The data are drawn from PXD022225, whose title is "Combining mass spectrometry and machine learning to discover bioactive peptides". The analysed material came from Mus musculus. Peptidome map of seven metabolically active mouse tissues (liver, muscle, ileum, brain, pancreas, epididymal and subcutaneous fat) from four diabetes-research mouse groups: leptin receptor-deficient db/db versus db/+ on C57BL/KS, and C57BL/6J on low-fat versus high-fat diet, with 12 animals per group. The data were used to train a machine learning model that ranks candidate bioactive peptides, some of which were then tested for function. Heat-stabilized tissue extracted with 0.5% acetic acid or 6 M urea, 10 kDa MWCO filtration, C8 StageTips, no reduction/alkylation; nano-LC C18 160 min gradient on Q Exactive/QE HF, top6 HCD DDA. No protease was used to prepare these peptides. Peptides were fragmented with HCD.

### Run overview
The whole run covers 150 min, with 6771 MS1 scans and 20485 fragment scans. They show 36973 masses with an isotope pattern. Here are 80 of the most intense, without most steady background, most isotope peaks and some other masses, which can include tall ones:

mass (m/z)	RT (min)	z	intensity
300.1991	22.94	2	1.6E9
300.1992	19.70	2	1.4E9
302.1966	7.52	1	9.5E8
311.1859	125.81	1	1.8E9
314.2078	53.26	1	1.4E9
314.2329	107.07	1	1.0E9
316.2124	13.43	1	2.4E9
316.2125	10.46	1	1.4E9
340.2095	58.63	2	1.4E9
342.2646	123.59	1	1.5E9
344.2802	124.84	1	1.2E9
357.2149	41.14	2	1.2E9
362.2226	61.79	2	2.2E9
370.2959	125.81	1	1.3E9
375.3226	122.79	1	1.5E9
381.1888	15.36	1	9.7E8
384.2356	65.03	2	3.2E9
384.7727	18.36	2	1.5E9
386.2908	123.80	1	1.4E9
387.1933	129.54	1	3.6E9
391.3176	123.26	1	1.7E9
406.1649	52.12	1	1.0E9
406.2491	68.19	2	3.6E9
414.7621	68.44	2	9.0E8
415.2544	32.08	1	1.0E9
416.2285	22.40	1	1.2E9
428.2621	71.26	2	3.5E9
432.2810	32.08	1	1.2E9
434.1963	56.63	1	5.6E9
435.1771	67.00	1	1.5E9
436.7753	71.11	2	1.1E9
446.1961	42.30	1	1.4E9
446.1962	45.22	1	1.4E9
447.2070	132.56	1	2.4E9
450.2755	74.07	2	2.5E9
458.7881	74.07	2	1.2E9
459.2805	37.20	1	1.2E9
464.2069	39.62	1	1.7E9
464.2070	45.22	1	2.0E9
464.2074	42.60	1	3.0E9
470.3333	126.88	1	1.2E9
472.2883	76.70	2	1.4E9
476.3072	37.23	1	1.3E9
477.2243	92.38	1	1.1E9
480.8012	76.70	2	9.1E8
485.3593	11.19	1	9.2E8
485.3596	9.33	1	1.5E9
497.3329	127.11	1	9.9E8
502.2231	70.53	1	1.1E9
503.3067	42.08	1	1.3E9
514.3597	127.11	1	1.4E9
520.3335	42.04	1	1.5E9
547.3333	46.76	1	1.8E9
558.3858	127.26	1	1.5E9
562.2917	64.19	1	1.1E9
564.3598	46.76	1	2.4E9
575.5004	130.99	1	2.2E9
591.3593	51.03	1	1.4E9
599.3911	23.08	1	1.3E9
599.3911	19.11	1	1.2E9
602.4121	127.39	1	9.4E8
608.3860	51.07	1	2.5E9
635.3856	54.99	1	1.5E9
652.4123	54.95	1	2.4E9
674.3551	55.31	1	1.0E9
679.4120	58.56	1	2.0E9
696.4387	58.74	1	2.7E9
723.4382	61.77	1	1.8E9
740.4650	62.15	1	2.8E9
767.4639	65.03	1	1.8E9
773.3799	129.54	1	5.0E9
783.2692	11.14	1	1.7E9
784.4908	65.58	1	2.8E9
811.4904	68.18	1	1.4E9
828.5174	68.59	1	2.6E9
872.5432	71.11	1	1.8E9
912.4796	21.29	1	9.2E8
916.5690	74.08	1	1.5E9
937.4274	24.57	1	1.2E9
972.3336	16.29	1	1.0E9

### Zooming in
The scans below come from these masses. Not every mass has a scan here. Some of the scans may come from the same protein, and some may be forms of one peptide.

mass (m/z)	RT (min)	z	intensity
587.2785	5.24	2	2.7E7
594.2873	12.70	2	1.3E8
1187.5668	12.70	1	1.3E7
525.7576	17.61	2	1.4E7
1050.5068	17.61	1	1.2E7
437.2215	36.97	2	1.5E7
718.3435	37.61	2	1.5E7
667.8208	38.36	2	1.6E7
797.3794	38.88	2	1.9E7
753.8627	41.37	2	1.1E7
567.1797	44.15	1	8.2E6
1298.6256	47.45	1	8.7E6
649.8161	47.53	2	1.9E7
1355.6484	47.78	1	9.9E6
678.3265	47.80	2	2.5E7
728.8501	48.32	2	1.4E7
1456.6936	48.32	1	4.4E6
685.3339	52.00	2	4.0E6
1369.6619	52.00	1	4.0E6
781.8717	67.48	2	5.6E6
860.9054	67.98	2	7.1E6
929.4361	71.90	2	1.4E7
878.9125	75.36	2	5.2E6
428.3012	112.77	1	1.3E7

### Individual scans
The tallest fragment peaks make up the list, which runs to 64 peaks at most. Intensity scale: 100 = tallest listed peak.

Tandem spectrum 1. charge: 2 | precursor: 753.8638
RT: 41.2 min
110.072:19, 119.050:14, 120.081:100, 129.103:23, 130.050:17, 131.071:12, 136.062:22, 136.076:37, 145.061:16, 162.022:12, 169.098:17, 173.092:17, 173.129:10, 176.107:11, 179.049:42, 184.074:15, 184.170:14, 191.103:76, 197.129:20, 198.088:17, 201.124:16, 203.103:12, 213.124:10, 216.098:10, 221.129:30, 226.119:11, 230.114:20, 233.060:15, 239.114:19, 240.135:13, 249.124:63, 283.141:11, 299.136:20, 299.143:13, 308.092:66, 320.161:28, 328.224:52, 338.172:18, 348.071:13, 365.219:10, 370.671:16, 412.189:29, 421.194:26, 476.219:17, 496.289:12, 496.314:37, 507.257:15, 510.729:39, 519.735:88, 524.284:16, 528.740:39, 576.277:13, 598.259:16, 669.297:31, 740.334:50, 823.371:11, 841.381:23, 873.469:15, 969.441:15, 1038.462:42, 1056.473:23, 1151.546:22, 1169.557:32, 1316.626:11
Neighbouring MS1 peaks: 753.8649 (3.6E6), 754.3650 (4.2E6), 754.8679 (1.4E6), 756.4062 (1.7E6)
Match: HTGSSGAAATQSLFTA
Assignment confidence: almost certain, 99%
Peak identities: y2 (191.103), y3 (338.172), b2 (239.114), b7 (598.259), b8 (669.297), b9 (740.334), b9^2+ (370.671), b10 (841.381), b10^2+ (421.194), b11 (969.441), b12 (1056.473), b12^2+ (528.740), b13 (1169.557), b14 (1316.626), y2-H2O (173.092), y3-H2O (320.161), b10-H2O (823.371), b10-H2O^2+ (412.189), b11-H2O^2+ (476.219), b12-H2O (1038.462), b12-H2O^2+ (519.735), b13-H2O (1151.546), b13-H2O^2+ (576.277), int GS (145.061), int SL-CO (173.129), int QS-H2O (198.088), int SL (201.124), int QS (216.098), int FT-CO (221.129), int TQ (230.114), int FT (249.124), immonium H (110.072), immonium F (120.081)

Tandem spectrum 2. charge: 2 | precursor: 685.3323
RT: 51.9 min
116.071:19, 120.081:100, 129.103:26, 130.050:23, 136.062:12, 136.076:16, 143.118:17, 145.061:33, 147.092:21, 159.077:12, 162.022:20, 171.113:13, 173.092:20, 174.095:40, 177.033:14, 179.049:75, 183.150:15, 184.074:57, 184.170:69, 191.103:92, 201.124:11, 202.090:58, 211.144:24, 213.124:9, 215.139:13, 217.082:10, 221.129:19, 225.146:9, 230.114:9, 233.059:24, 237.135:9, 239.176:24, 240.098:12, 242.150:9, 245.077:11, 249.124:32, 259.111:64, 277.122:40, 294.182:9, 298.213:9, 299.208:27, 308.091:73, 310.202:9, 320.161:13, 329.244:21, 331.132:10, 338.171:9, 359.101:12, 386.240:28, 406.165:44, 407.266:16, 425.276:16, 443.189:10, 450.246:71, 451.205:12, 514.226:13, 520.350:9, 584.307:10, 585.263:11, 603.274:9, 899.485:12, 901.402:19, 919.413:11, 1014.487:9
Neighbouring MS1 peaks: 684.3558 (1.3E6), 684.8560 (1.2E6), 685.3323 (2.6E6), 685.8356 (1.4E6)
Compared with scan 1, this peptide measures about 137.06 Da lighter. Shared peaks include that scan's y2 and y3. Shifted by that mass: scan 1's b9 to 603.274 (b8 here), b12 to 919.413 (b11 here).
Match: TGSSGAAATQSLFTA
Assignment confidence: highly likely, 90%
Peak identities: y2 (191.103), y3 (338.171), b2 (159.077), b8 (603.274), b11 (919.413), y2-H2O (173.092), y3-H2O (320.161), b6-H2O (443.189), b7-H2O (514.226), b8-H2O (585.263), b11-H2O (901.402), b12-H2O (1014.487), immonium F (120.081)

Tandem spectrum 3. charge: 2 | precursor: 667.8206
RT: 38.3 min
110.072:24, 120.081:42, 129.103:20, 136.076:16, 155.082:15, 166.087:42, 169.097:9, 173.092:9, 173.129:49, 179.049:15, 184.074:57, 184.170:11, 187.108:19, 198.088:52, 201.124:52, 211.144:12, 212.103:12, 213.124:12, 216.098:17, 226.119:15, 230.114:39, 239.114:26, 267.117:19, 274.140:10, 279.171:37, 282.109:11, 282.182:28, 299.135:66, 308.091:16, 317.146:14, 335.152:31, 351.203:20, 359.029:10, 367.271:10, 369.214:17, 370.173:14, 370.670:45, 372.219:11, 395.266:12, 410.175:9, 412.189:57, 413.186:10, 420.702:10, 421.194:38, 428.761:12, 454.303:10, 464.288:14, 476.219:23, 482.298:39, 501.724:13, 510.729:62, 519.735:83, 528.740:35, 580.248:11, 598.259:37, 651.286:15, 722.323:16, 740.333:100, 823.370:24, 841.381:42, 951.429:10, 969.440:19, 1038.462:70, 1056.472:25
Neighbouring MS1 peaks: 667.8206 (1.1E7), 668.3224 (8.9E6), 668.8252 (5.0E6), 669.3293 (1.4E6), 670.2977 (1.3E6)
Against scan 1, this peptide measures about 172.09 Da lighter. The peaks in common include scan 1's b7, b9, b9^2+, b10, b10^2+, b11, b12 and b12^2+. Shifted by that mass: that scan's y3 to 166.087 (y1 here).
Match: HTGSSGAAATQSLF
Assignment confidence: almost certain, 99%
Peak identities: y1 (166.087), y2 (279.171), b2 (239.114), b7 (598.259), b8^2+ (335.152), b9 (740.333), b9^2+ (370.670), b10 (841.381), b10^2+ (421.194), b11 (969.440), b12 (1056.472), b12^2+ (528.740), b7-H2O (580.248), b8-H2O (651.286), b9-H2O (722.323), b10-H2O (823.370), b10-H2O^2+ (412.189), b11-H2O (951.429), b11-H2O^2+ (476.219), b12-H2O (1038.462), b12-H2O^2+ (519.735), int AT-H2O (155.082), int AT (173.092), int SL-CO (173.129), int QS-H2O (198.088), int SL (201.124), int TQ-H2O (212.103), int QS (216.098), int TQ (230.114), int TQS-H2O (299.135), int TQS (317.146), immonium H (110.072), immonium F (120.081)

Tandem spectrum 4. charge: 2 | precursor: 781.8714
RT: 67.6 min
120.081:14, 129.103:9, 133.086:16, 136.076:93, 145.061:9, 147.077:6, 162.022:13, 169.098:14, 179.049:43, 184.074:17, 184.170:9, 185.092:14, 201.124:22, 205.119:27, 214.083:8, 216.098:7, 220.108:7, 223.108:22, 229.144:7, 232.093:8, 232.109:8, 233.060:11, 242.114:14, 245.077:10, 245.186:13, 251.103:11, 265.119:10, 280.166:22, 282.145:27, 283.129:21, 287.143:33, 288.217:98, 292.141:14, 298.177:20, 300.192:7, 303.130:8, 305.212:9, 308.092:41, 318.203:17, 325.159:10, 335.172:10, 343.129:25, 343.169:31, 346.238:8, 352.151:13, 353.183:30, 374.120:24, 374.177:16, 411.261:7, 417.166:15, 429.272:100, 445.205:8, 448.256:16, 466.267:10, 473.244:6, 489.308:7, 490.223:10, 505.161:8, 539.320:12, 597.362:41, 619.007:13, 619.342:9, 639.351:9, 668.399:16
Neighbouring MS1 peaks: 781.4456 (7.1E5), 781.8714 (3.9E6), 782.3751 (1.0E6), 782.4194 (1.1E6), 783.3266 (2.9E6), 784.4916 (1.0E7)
Match: SSGAAATQSLFTASYT
Assignment confidence: highly likely, 90%
Peak identities: y2 (283.129), b3 (232.093), b4 (303.130), b6 (445.205), y2-H2O (265.119), y3-H2O (352.151), b3-H2O (214.083), a2 (147.077), immonium F (120.081), immonium Y (136.076)

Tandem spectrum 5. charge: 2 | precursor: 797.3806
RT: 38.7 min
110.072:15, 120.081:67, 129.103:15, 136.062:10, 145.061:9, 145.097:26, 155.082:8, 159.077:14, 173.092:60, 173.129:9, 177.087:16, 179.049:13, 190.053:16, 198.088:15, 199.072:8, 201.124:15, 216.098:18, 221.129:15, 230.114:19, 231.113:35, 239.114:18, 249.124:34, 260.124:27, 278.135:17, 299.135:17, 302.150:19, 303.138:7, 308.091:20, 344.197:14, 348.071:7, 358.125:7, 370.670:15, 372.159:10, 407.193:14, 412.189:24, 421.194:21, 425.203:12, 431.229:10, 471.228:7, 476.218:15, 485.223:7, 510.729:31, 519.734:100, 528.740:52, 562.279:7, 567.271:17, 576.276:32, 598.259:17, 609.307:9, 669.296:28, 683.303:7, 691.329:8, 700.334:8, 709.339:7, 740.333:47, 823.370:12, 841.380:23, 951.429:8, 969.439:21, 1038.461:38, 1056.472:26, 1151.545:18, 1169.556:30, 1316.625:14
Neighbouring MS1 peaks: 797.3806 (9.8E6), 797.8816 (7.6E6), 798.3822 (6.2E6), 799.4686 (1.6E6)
Compared with scan 1, this peptide measures about 87.03 Da heavier. Recurring here: scan 1's b9^2+, b10, b10^2+, b11, b12, b12^2+, b13 and b14. Moved by the same mass: that scan's y2 to 278.135 (y3 here), y3 to 425.203 (y4 here).
Match: HTGSSGAAATQSLFTAS
Assignment confidence: almost certain, 99%
Peak identities: y2 (177.087), y3 (278.135), y4 (425.203), b2 (239.114), b7 (598.259), b8 (669.296), b9 (740.333), b9^2+ (370.670), b10 (841.380), b10^2+ (421.194), b11 (969.439), b11^2+ (485.223), b12 (1056.472), b12^2+ (528.740), b13 (1169.556), b14 (1316.625), b15^2+ (709.339), y2-H2O (159.077), y3-H2O (260.124), y4-H2O (407.193), b10-H2O (823.370), b10-H2O^2+ (412.189), b11-H2O (951.429), b11-H2O^2+ (476.218), b12-H2O (1038.461), b12-H2O^2+ (519.734), b13-H2O (1151.545), b13-H2O^2+ (576.276), b15-H2O^2+ (700.334), int GS (145.061), int AT-CO (145.097), int AT-H2O (155.082), int AT (173.092), int SL-CO (173.129), int QS-H2O (198.088), int SL (201.124), int QS (216.098), int FT-CO (221.129), int TQ (230.114), int FT-H2O (231.113), int FT (249.124), immonium H (110.072), immonium F (120.081)

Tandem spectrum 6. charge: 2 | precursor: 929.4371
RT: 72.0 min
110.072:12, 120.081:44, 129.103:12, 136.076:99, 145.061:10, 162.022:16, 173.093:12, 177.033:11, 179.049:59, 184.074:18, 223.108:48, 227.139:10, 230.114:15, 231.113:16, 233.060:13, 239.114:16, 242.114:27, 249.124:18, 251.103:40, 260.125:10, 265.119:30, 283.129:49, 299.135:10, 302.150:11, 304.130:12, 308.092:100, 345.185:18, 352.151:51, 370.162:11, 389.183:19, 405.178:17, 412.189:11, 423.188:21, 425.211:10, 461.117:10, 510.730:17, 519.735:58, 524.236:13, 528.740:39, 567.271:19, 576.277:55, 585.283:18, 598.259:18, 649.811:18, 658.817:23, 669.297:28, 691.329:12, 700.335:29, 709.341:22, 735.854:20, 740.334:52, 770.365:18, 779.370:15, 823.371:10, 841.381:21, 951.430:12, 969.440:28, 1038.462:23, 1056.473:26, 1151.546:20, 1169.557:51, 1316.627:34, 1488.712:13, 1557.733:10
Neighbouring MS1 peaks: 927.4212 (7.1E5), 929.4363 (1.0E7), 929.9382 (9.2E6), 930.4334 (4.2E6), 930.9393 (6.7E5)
Against scan 5, this peptide measures about 264.11 Da heavier. Shared peaks include scan 5's b9, b10, b11, b12, b12^2+, b13, b14 and b15^2+.
Match: HTGSSGAAATQSLFTASYT
Assignment confidence: almost certain, 99%
Peak identities: y2 (283.129), y3 (370.162), b2 (239.114), b7 (598.259), b8 (669.297), b9 (740.334), b10 (841.381), b11 (969.440), b12 (1056.473), b12^2+ (528.740), b13 (1169.557), b13^2+ (585.283), b14 (1316.627), b14^2+ (658.817), b15^2+ (709.341), b16 (1488.712), y2-H2O (265.119), y3-H2O (352.151), y4-H2O (423.188), y5-H2O (524.236), b10-H2O (823.371), b10-H2O^2+ (412.189), b11-H2O (951.430), b12-H2O (1038.462), b12-H2O^2+ (519.735), b13-H2O (1151.546), b13-H2O^2+ (576.277), b14-H2O^2+ (649.811), b15-H2O^2+ (700.335), b16-H2O^2+ (735.854), b17-H2O (1557.733), b17-H2O^2+ (779.370), int GS (145.061), int AT (173.093), int SY-CO (223.108), int TQ (230.114), int FT-H2O (231.113), int TAS-H2O (242.114), int FT (249.124), int SY (251.103), int TAS (260.125), immonium H (110.072), immonium F (120.081), immonium Y (136.076)

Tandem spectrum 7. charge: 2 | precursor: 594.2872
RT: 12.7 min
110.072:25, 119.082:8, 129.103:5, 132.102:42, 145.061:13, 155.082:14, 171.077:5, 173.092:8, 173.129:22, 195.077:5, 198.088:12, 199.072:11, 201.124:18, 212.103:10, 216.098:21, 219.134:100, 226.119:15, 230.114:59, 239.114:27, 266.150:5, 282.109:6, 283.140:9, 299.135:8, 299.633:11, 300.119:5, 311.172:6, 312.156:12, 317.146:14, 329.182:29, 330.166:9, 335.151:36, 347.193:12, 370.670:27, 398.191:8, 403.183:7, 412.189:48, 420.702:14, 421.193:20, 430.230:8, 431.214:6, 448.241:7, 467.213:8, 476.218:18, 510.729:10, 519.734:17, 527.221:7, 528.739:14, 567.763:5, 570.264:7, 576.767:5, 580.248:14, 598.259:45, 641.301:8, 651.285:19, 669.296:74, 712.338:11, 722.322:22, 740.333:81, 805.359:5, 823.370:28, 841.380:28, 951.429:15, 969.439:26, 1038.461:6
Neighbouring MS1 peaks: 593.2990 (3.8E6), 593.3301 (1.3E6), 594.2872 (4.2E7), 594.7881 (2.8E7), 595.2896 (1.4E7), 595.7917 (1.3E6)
Against scan 3, this peptide measures about 147.07 Da lighter. Shared peaks include scan 3's b7, b8^2+, b9, b9^2+, b10, b10^2+, b11 and b12^2+. Shifted by that mass: that scan's y2 to 132.102 (y1 here).
Match: HTGSSGAAATQSL
Assignment confidence: almost certain, 99%
Peak identities: y1 (132.102), y2 (219.134), y3 (347.193), y4 (448.241), b2 (239.114), b6 (527.221), b7 (598.259), b7^2+ (299.633), b8 (669.296), b8^2+ (335.151), b9 (740.333), b9^2+ (370.670), b10 (841.380), b10^2+ (421.193), b11 (969.439), b12^2+ (528.739), y2-H2O (201.124), y3-H2O (329.182), y3-NH3 (330.166), y4-H2O (430.230), y4-NH3 (431.214), b7-H2O (580.248), b8-H2O (651.285), b9-H2O (722.322), b10-H2O (823.370), b10-H2O^2+ (412.189), b11-H2O (951.429), b11-H2O^2+ (476.218), b12-H2O (1038.461), b12-H2O^2+ (519.734), a7 (570.264), a8 (641.301), a9 (712.338), int GS (145.061), int AT-H2O (155.082), int AT (173.092), int QS-H2O (198.088), int TQ-H2O (212.103), int QS (216.098), int TQ (230.114), int TQS-H2O (299.135), int TQS (317.146), immonium H (110.072)

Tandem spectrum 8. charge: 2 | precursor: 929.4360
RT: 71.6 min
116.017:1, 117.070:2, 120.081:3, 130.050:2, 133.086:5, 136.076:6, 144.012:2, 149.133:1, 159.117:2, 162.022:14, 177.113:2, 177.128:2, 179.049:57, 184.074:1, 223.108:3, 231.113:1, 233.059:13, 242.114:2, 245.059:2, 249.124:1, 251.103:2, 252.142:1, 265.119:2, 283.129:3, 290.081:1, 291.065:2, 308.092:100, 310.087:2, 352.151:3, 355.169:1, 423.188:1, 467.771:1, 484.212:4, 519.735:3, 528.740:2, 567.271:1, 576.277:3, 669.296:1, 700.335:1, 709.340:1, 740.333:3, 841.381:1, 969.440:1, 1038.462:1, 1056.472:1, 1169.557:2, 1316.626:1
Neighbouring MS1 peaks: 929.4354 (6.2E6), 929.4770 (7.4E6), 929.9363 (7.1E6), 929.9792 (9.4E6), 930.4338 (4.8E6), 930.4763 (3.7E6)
Same precursor as scan 6 and at about the same time. Recurring here: that scan's b10, b11, b12, b12^2+, b13, b14, b15^2+ and y2.
Match: HTGSSGAAATQSLFTASYT
Assignment confidence: highly likely, 90%
Peak identities: y2 (283.129), b8 (669.296), b9 (740.333), b10 (841.381), b11 (969.440), b12 (1056.472), b12^2+ (528.740), b13 (1169.557), b14 (1316.626), b15^2+ (709.340), y2-H2O (265.119), y3-H2O (352.151), y4-H2O (423.188), b12-H2O (1038.462), b12-H2O^2+ (519.735), b13-H2O^2+ (576.277), b15-H2O^2+ (700.335), immonium F (120.081), immonium Y (136.076)

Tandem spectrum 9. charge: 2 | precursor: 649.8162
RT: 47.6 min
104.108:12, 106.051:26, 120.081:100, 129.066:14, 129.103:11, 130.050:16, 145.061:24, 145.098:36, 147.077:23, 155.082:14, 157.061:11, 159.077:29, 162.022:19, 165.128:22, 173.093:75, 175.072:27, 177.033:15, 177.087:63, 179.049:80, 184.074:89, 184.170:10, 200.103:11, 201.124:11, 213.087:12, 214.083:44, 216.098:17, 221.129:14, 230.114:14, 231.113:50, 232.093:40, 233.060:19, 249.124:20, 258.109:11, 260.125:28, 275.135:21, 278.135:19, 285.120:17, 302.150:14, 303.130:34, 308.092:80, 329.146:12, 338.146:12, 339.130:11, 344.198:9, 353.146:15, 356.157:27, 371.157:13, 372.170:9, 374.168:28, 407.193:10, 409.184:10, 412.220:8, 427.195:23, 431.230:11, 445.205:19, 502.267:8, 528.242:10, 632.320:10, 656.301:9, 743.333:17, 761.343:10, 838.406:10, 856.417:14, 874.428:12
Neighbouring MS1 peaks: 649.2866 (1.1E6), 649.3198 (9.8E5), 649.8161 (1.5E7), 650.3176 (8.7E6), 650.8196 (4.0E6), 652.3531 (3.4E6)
Compared with scan 4, this peptide measures about 264.11 Da lighter. The peaks in common include scan 4's b3, b4 and b6.
Match: SSGAAATQSLFTAS
Assignment confidence: almost certain, 99%
Peak identities: y1 (106.051), y2 (177.087), y3 (278.135), b2 (175.072), b3 (232.093), b4 (303.130), b5 (374.168), b6 (445.205), b9 (761.343), b10 (874.428), y2-H2O (159.077), y3-H2O (260.125), y4-H2O (407.193), b2-H2O (157.061), b3-H2O (214.083), b4-H2O (285.120), b5-H2O (356.157), b6-H2O (427.195), b7-H2O (528.242), b8-H2O (656.301), b9-H2O (743.333), b10-H2O (856.417), a2 (147.077), a4 (275.135), int GA (129.066), int SG (145.061), int AT-CO (145.098), int AT-H2O (155.082), int AT (173.093), int GAA (200.103), int SL (201.124), int QS (216.098), int FT-CO (221.129), int TQ (230.114), int FT-H2O (231.113), int FT (249.124), immonium F (120.081)

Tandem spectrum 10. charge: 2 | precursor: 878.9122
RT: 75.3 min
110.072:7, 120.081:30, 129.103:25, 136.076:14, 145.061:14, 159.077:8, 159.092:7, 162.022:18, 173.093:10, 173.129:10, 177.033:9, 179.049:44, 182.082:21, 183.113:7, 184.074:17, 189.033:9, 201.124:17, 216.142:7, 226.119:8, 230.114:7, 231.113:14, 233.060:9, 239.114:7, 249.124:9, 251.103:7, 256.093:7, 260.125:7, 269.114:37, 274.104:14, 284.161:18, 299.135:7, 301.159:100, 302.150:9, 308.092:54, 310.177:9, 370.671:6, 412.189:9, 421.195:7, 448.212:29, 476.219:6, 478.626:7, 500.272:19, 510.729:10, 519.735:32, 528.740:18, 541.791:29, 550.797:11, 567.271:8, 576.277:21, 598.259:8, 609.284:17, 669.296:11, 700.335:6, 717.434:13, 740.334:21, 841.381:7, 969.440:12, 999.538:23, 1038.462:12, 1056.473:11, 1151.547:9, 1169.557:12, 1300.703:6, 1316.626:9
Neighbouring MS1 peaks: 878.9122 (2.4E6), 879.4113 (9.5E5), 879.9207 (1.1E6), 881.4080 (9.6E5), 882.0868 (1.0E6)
Relative to scan 8, the neutral mass is about 101.05 Da lighter. Shared peaks include that scan's b8, b9, b10, b11, b12, b12^2+, b13 and b14. Moved by the same mass: that scan's y2 to 182.082 (y1 here).
Match: HTGSSGAAATQSLFTASY
Assignment confidence: almost certain, 99%
Peak identities: y1 (182.082), y2 (269.114), b2 (239.114), b7 (598.259), b8 (669.296), b9 (740.334), b9^2+ (370.671), b10 (841.381), b10^2+ (421.195), b11 (969.440), b12 (1056.473), b12^2+ (528.740), b13 (1169.557), b14 (1316.626), y2-H2O (251.103), b10-H2O^2+ (412.189), b11-H2O^2+ (476.219), b12-H2O (1038.462), b12-H2O^2+ (519.735), b13-H2O (1151.547), b13-H2O^2+ (576.277), b15-H2O^2+ (700.335), int TAS (260.125), immonium H (110.072), immonium F (120.081), immonium Y (136.076)

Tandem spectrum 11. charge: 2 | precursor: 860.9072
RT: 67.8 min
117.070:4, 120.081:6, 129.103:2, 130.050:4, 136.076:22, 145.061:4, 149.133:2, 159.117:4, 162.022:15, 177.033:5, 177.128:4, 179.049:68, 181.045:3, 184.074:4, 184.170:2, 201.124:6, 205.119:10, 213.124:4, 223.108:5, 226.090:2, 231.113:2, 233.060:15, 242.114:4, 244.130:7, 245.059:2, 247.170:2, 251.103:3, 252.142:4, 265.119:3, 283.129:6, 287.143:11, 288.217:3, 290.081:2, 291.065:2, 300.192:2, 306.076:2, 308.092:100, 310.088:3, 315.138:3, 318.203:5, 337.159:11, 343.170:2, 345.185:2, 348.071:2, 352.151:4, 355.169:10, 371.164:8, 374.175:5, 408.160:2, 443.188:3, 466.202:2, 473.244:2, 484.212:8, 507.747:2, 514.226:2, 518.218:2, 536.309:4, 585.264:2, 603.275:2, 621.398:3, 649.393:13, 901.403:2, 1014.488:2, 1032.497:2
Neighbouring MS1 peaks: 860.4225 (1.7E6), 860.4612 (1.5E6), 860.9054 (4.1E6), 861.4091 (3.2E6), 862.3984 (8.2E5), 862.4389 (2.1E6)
Relative to scan 8, this peptide measures about 137.06 Da lighter. The peaks in common include scan 8's y2. Moved by the same mass: that scan's b9 to 603.275 (b8 here), b13 to 1032.497 (b12 here).
Match: TGSSGAAATQSLFTASYT
Assignment confidence: about even, 60%
Peak identities: y2 (283.129), b8 (603.275), b12 (1032.497), y2-H2O (265.119), y3-H2O (352.151), b6-H2O (443.188), b7-H2O (514.226), b8-H2O (585.264), b11-H2O (901.403), b12-H2O (1014.488), immonium F (120.081), immonium Y (136.076)

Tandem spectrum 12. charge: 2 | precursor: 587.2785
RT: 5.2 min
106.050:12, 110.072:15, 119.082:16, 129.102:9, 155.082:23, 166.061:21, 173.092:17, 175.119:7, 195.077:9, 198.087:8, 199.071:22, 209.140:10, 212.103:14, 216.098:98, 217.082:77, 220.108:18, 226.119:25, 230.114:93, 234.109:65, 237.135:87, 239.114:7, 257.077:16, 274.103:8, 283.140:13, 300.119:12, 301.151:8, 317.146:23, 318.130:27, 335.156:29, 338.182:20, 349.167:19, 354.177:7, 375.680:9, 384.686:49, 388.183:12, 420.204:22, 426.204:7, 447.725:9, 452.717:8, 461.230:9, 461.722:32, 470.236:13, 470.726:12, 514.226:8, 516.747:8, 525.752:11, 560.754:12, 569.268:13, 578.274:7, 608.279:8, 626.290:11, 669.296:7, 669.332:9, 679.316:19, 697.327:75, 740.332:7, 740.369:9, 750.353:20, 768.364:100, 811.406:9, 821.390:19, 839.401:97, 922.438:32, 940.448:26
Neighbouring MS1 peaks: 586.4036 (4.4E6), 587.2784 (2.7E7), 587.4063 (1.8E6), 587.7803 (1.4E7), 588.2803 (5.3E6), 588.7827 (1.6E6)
Match: VHTGSSGAAATQS
Assignment confidence: almost certain, 99%
Peak identities: y1 (106.050), y2 (234.109), y3 (335.156), b2 (237.135), b3 (338.182), b6 (569.268), b7 (626.290), b8 (697.327), b8^2+ (349.167), b9 (768.364), b9^2+ (384.686), b10 (839.401), b10^2+ (420.204), b11 (940.448), b11^2+ (470.726), y2-H2O (216.098), y2-NH3 (217.082), y3-H2O (317.146), y3-NH3 (318.130), y4-H2O (388.183), b7-H2O (608.279), b8-H2O (679.316), b9-H2O (750.353), b9-H2O^2+ (375.680), b10-H2O (821.390), b11-H2O (922.438), b11-H2O^2+ (461.722), b12-H2O^2+ (525.752), a2 (209.140), a8 (669.332), a9 (740.369), a10 (811.406), precursor-H2O^2+ (578.274), int AT-H2O (155.082), int AT (173.092), int TQ-H2O (212.103), int TQ (230.114), int HT (239.114), int ATQ-H2O (283.140), int ATQ (301.151), immonium H (110.072)

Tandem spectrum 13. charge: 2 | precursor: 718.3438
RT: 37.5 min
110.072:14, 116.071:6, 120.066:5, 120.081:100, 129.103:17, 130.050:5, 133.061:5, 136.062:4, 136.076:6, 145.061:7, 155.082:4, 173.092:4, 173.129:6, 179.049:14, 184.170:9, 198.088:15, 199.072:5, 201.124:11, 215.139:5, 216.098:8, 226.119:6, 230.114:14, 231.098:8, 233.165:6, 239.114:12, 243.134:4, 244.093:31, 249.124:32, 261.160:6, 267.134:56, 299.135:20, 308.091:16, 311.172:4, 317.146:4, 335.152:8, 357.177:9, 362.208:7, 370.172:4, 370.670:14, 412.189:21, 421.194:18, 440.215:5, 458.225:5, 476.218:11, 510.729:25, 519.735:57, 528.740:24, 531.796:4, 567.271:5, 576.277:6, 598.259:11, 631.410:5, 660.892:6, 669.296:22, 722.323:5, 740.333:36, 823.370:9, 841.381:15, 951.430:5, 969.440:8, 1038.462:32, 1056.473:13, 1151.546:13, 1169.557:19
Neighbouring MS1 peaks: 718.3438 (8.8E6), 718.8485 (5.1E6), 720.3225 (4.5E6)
Against scan 1, the neutral mass is about 71.04 Da lighter. Recurring here: that scan's b9, b9^2+, b10, b10^2+, b11, b12, b12^2+ and b13. Moved by the same mass: scan 1's y2 to 120.066 (y1 here), y3 to 267.134 (y2 here).
Match: HTGSSGAAATQSLFT
Assignment confidence: almost certain, 99%
Peak identities: y1 (120.066), y2 (267.134), b2 (239.114), b7 (598.259), b8 (669.296), b8^2+ (335.152), b9 (740.333), b9^2+ (370.670), b10 (841.381), b10^2+ (421.194), b11 (969.440), b12 (1056.473), b12^2+ (528.740), b13 (1169.557), y2-H2O (249.124), y3-H2O (362.208), b9-H2O (722.323), b10-H2O (823.370), b10-H2O^2+ (412.189), b11-H2O (951.430), b11-H2O^2+ (476.218), b12-H2O (1038.462), b12-H2O^2+ (519.735), b13-H2O (1151.546), b13-H2O^2+ (576.277), int GS (145.061), int AT-H2O (155.082), int AT (173.092), int SL-CO (173.129), int QS-H2O (198.088), int SL (201.124), int QS (216.098), int TQ (230.114), int LF-CO (233.165), int LF (261.160), int TQS-H2O (299.135), int TQS (317.146), immonium H (110.072), immonium F (120.081)

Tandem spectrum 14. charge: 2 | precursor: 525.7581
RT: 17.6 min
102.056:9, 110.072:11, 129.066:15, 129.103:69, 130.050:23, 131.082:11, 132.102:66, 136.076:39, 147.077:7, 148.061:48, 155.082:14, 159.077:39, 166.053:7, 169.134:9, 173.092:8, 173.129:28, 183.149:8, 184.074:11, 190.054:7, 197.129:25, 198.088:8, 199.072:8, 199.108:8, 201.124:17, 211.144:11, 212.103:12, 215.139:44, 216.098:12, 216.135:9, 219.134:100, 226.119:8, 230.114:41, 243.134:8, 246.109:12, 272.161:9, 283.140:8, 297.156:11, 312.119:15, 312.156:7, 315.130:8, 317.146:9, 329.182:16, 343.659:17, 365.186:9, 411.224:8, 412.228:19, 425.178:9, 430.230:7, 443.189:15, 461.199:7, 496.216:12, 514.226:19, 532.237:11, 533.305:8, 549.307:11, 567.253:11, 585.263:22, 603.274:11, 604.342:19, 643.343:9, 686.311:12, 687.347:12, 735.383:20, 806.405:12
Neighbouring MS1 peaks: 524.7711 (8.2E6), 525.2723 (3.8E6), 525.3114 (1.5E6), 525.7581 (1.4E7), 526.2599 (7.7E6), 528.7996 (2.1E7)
Against scan 7, the neutral mass is about 137.06 Da lighter. Recurring here: scan 7's y1 and y2. Moved by the same mass: that scan's b7 to 461.199 (b6 here), b8 to 532.237 (b7 here), b9 to 603.274 (b8 here).
Match: TGSSGAAATQSL
Assignment confidence: almost certain, 99%
Peak identities: y1 (132.102), y2 (219.134), b2 (159.077), b3 (246.109), b6 (461.199), b7 (532.237), b8 (603.274), y2-H2O (201.124), y3-H2O (329.182), y4-H2O (430.230), y7-H2O (643.343), b4-H2O (315.130), b6-H2O (443.189), b7-H2O (514.226), b8-H2O (585.263), b9-H2O (686.311), a2 (131.082), int SGA-H2O (198.088), int SGA (216.098), int TQS (317.146)

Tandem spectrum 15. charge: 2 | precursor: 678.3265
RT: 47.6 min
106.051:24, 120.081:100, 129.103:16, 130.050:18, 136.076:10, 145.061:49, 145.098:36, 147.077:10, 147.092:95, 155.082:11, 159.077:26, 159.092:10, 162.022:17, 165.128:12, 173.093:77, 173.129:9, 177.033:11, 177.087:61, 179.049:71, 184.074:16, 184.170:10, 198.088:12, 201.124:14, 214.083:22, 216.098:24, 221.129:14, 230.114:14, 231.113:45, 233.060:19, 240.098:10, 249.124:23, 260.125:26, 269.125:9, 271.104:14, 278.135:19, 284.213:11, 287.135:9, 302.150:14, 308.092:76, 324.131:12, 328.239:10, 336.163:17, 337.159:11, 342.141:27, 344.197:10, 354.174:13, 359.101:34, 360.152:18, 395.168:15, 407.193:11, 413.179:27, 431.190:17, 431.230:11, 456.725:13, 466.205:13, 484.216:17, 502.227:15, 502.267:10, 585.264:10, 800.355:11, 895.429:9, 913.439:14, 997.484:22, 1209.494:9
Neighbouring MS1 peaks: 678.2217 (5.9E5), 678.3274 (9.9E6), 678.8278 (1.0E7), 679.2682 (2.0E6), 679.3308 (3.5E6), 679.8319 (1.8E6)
Compared with scan 9, this peptide measures about 57.02 Da heavier. Recurring here: that scan's y1, y2 and y3. Moved by the same mass: scan 9's b4 to 360.152 (b5 here), b5 to 431.190 (b6 here), b6 to 502.227 (b7 here).
Match: GSSGAAATQSLFTAS
Assignment confidence: almost certain, 99%
Peak identities: y1 (106.051), y2 (177.087), y3 (278.135), b2 (145.061), b5 (360.152), b6 (431.190), b7 (502.227), y2-H2O (159.077), y3-H2O (260.125), y4-H2O (407.193), b3-H2O (214.083), b4-H2O (271.104), b5-H2O (342.141), b6-H2O (413.179), b7-H2O (484.216), b8-H2O (585.264), b10-H2O (800.355), b11-H2O (913.439), int SGA-H2O (198.088), int SGA (216.098), int SGAA (287.135), immonium F (120.081)

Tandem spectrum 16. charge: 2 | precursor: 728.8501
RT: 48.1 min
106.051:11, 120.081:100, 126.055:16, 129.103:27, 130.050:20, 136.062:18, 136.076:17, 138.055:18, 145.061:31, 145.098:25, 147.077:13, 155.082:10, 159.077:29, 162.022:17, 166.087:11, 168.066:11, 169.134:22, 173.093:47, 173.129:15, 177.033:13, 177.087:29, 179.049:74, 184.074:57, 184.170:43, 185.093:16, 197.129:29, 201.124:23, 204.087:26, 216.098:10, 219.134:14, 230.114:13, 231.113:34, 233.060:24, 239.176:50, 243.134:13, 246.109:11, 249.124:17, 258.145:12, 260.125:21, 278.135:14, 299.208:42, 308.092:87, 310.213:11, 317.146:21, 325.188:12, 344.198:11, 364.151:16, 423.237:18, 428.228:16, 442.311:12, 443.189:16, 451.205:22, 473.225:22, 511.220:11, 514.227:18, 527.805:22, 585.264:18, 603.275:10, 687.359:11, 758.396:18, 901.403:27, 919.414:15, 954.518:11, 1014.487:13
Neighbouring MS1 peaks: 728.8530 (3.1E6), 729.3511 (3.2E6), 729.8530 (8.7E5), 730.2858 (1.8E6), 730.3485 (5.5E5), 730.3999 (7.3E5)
Compared with scan 2, the neutral mass is about 87.04 Da heavier. Shared peaks include that scan's b2, b8 and b11. Shifted by that mass: scan 2's y2 to 278.135 (y3 here).
Match: TGSSGAAATQSLFTAS
Assignment confidence: highly likely, 90%
Peak identities: y1 (106.051), y2 (177.087), y3 (278.135), b2 (159.077), b3 (246.109), b8 (603.275), b11 (919.414), y3-H2O (260.125), b6-H2O (443.189), b7-H2O (514.227), b8-H2O (585.264), b11-H2O (901.403), b12-H2O (1014.487), int SGA (216.098), int TQS (317.146), immonium F (120.081)

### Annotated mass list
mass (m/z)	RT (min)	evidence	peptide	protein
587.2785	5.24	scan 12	VHTGSSGAAATQS	Aldob
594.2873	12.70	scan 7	HTGSSGAAATQSL	Aldob
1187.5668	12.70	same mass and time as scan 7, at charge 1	HTGSSGAAATQSL	Aldob
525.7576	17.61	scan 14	TGSSGAAATQSL	Aldob
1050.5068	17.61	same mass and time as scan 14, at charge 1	TGSSGAAATQSL	Aldob
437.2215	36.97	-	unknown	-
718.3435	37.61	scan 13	HTGSSGAAATQSLFT	Aldob
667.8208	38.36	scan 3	HTGSSGAAATQSLF	Aldob
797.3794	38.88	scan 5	HTGSSGAAATQSLFTAS	Aldob
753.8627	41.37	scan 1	HTGSSGAAATQSLFTA	Aldob
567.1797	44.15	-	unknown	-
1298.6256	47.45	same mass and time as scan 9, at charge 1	SSGAAATQSLFTAS	Aldob
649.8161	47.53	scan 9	SSGAAATQSLFTAS	Aldob
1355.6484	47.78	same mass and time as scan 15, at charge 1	GSSGAAATQSLFTAS	Aldob
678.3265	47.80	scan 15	GSSGAAATQSLFTAS	Aldob
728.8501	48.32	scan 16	TGSSGAAATQSLFTAS	Aldob
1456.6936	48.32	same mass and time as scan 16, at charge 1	TGSSGAAATQSLFTAS	Aldob
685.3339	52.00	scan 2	TGSSGAAATQSLFTA	Aldob
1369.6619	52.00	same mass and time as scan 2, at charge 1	TGSSGAAATQSLFTA	Aldob
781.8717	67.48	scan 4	SSGAAATQSLFTASYT	Aldob
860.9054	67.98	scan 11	TGSSGAAATQSLFTASYT (uncertain)	Aldob, if the peptide is right
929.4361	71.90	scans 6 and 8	HTGSSGAAATQSLFTASYT	Aldob
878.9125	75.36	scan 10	HTGSSGAAATQSLFTASY	Aldob
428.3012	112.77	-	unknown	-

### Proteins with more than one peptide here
- Scans 1, 2, 3, 4, 5, 6, 7, 8, 9, 10, 12, 13, 14, 15 and 16: 14 peptides of Fructose-bisphosphate aldolase B (Aldob, Q91Y97). These scans cover residues 344-363 of its 364 residues. Scan 11 may belong here too.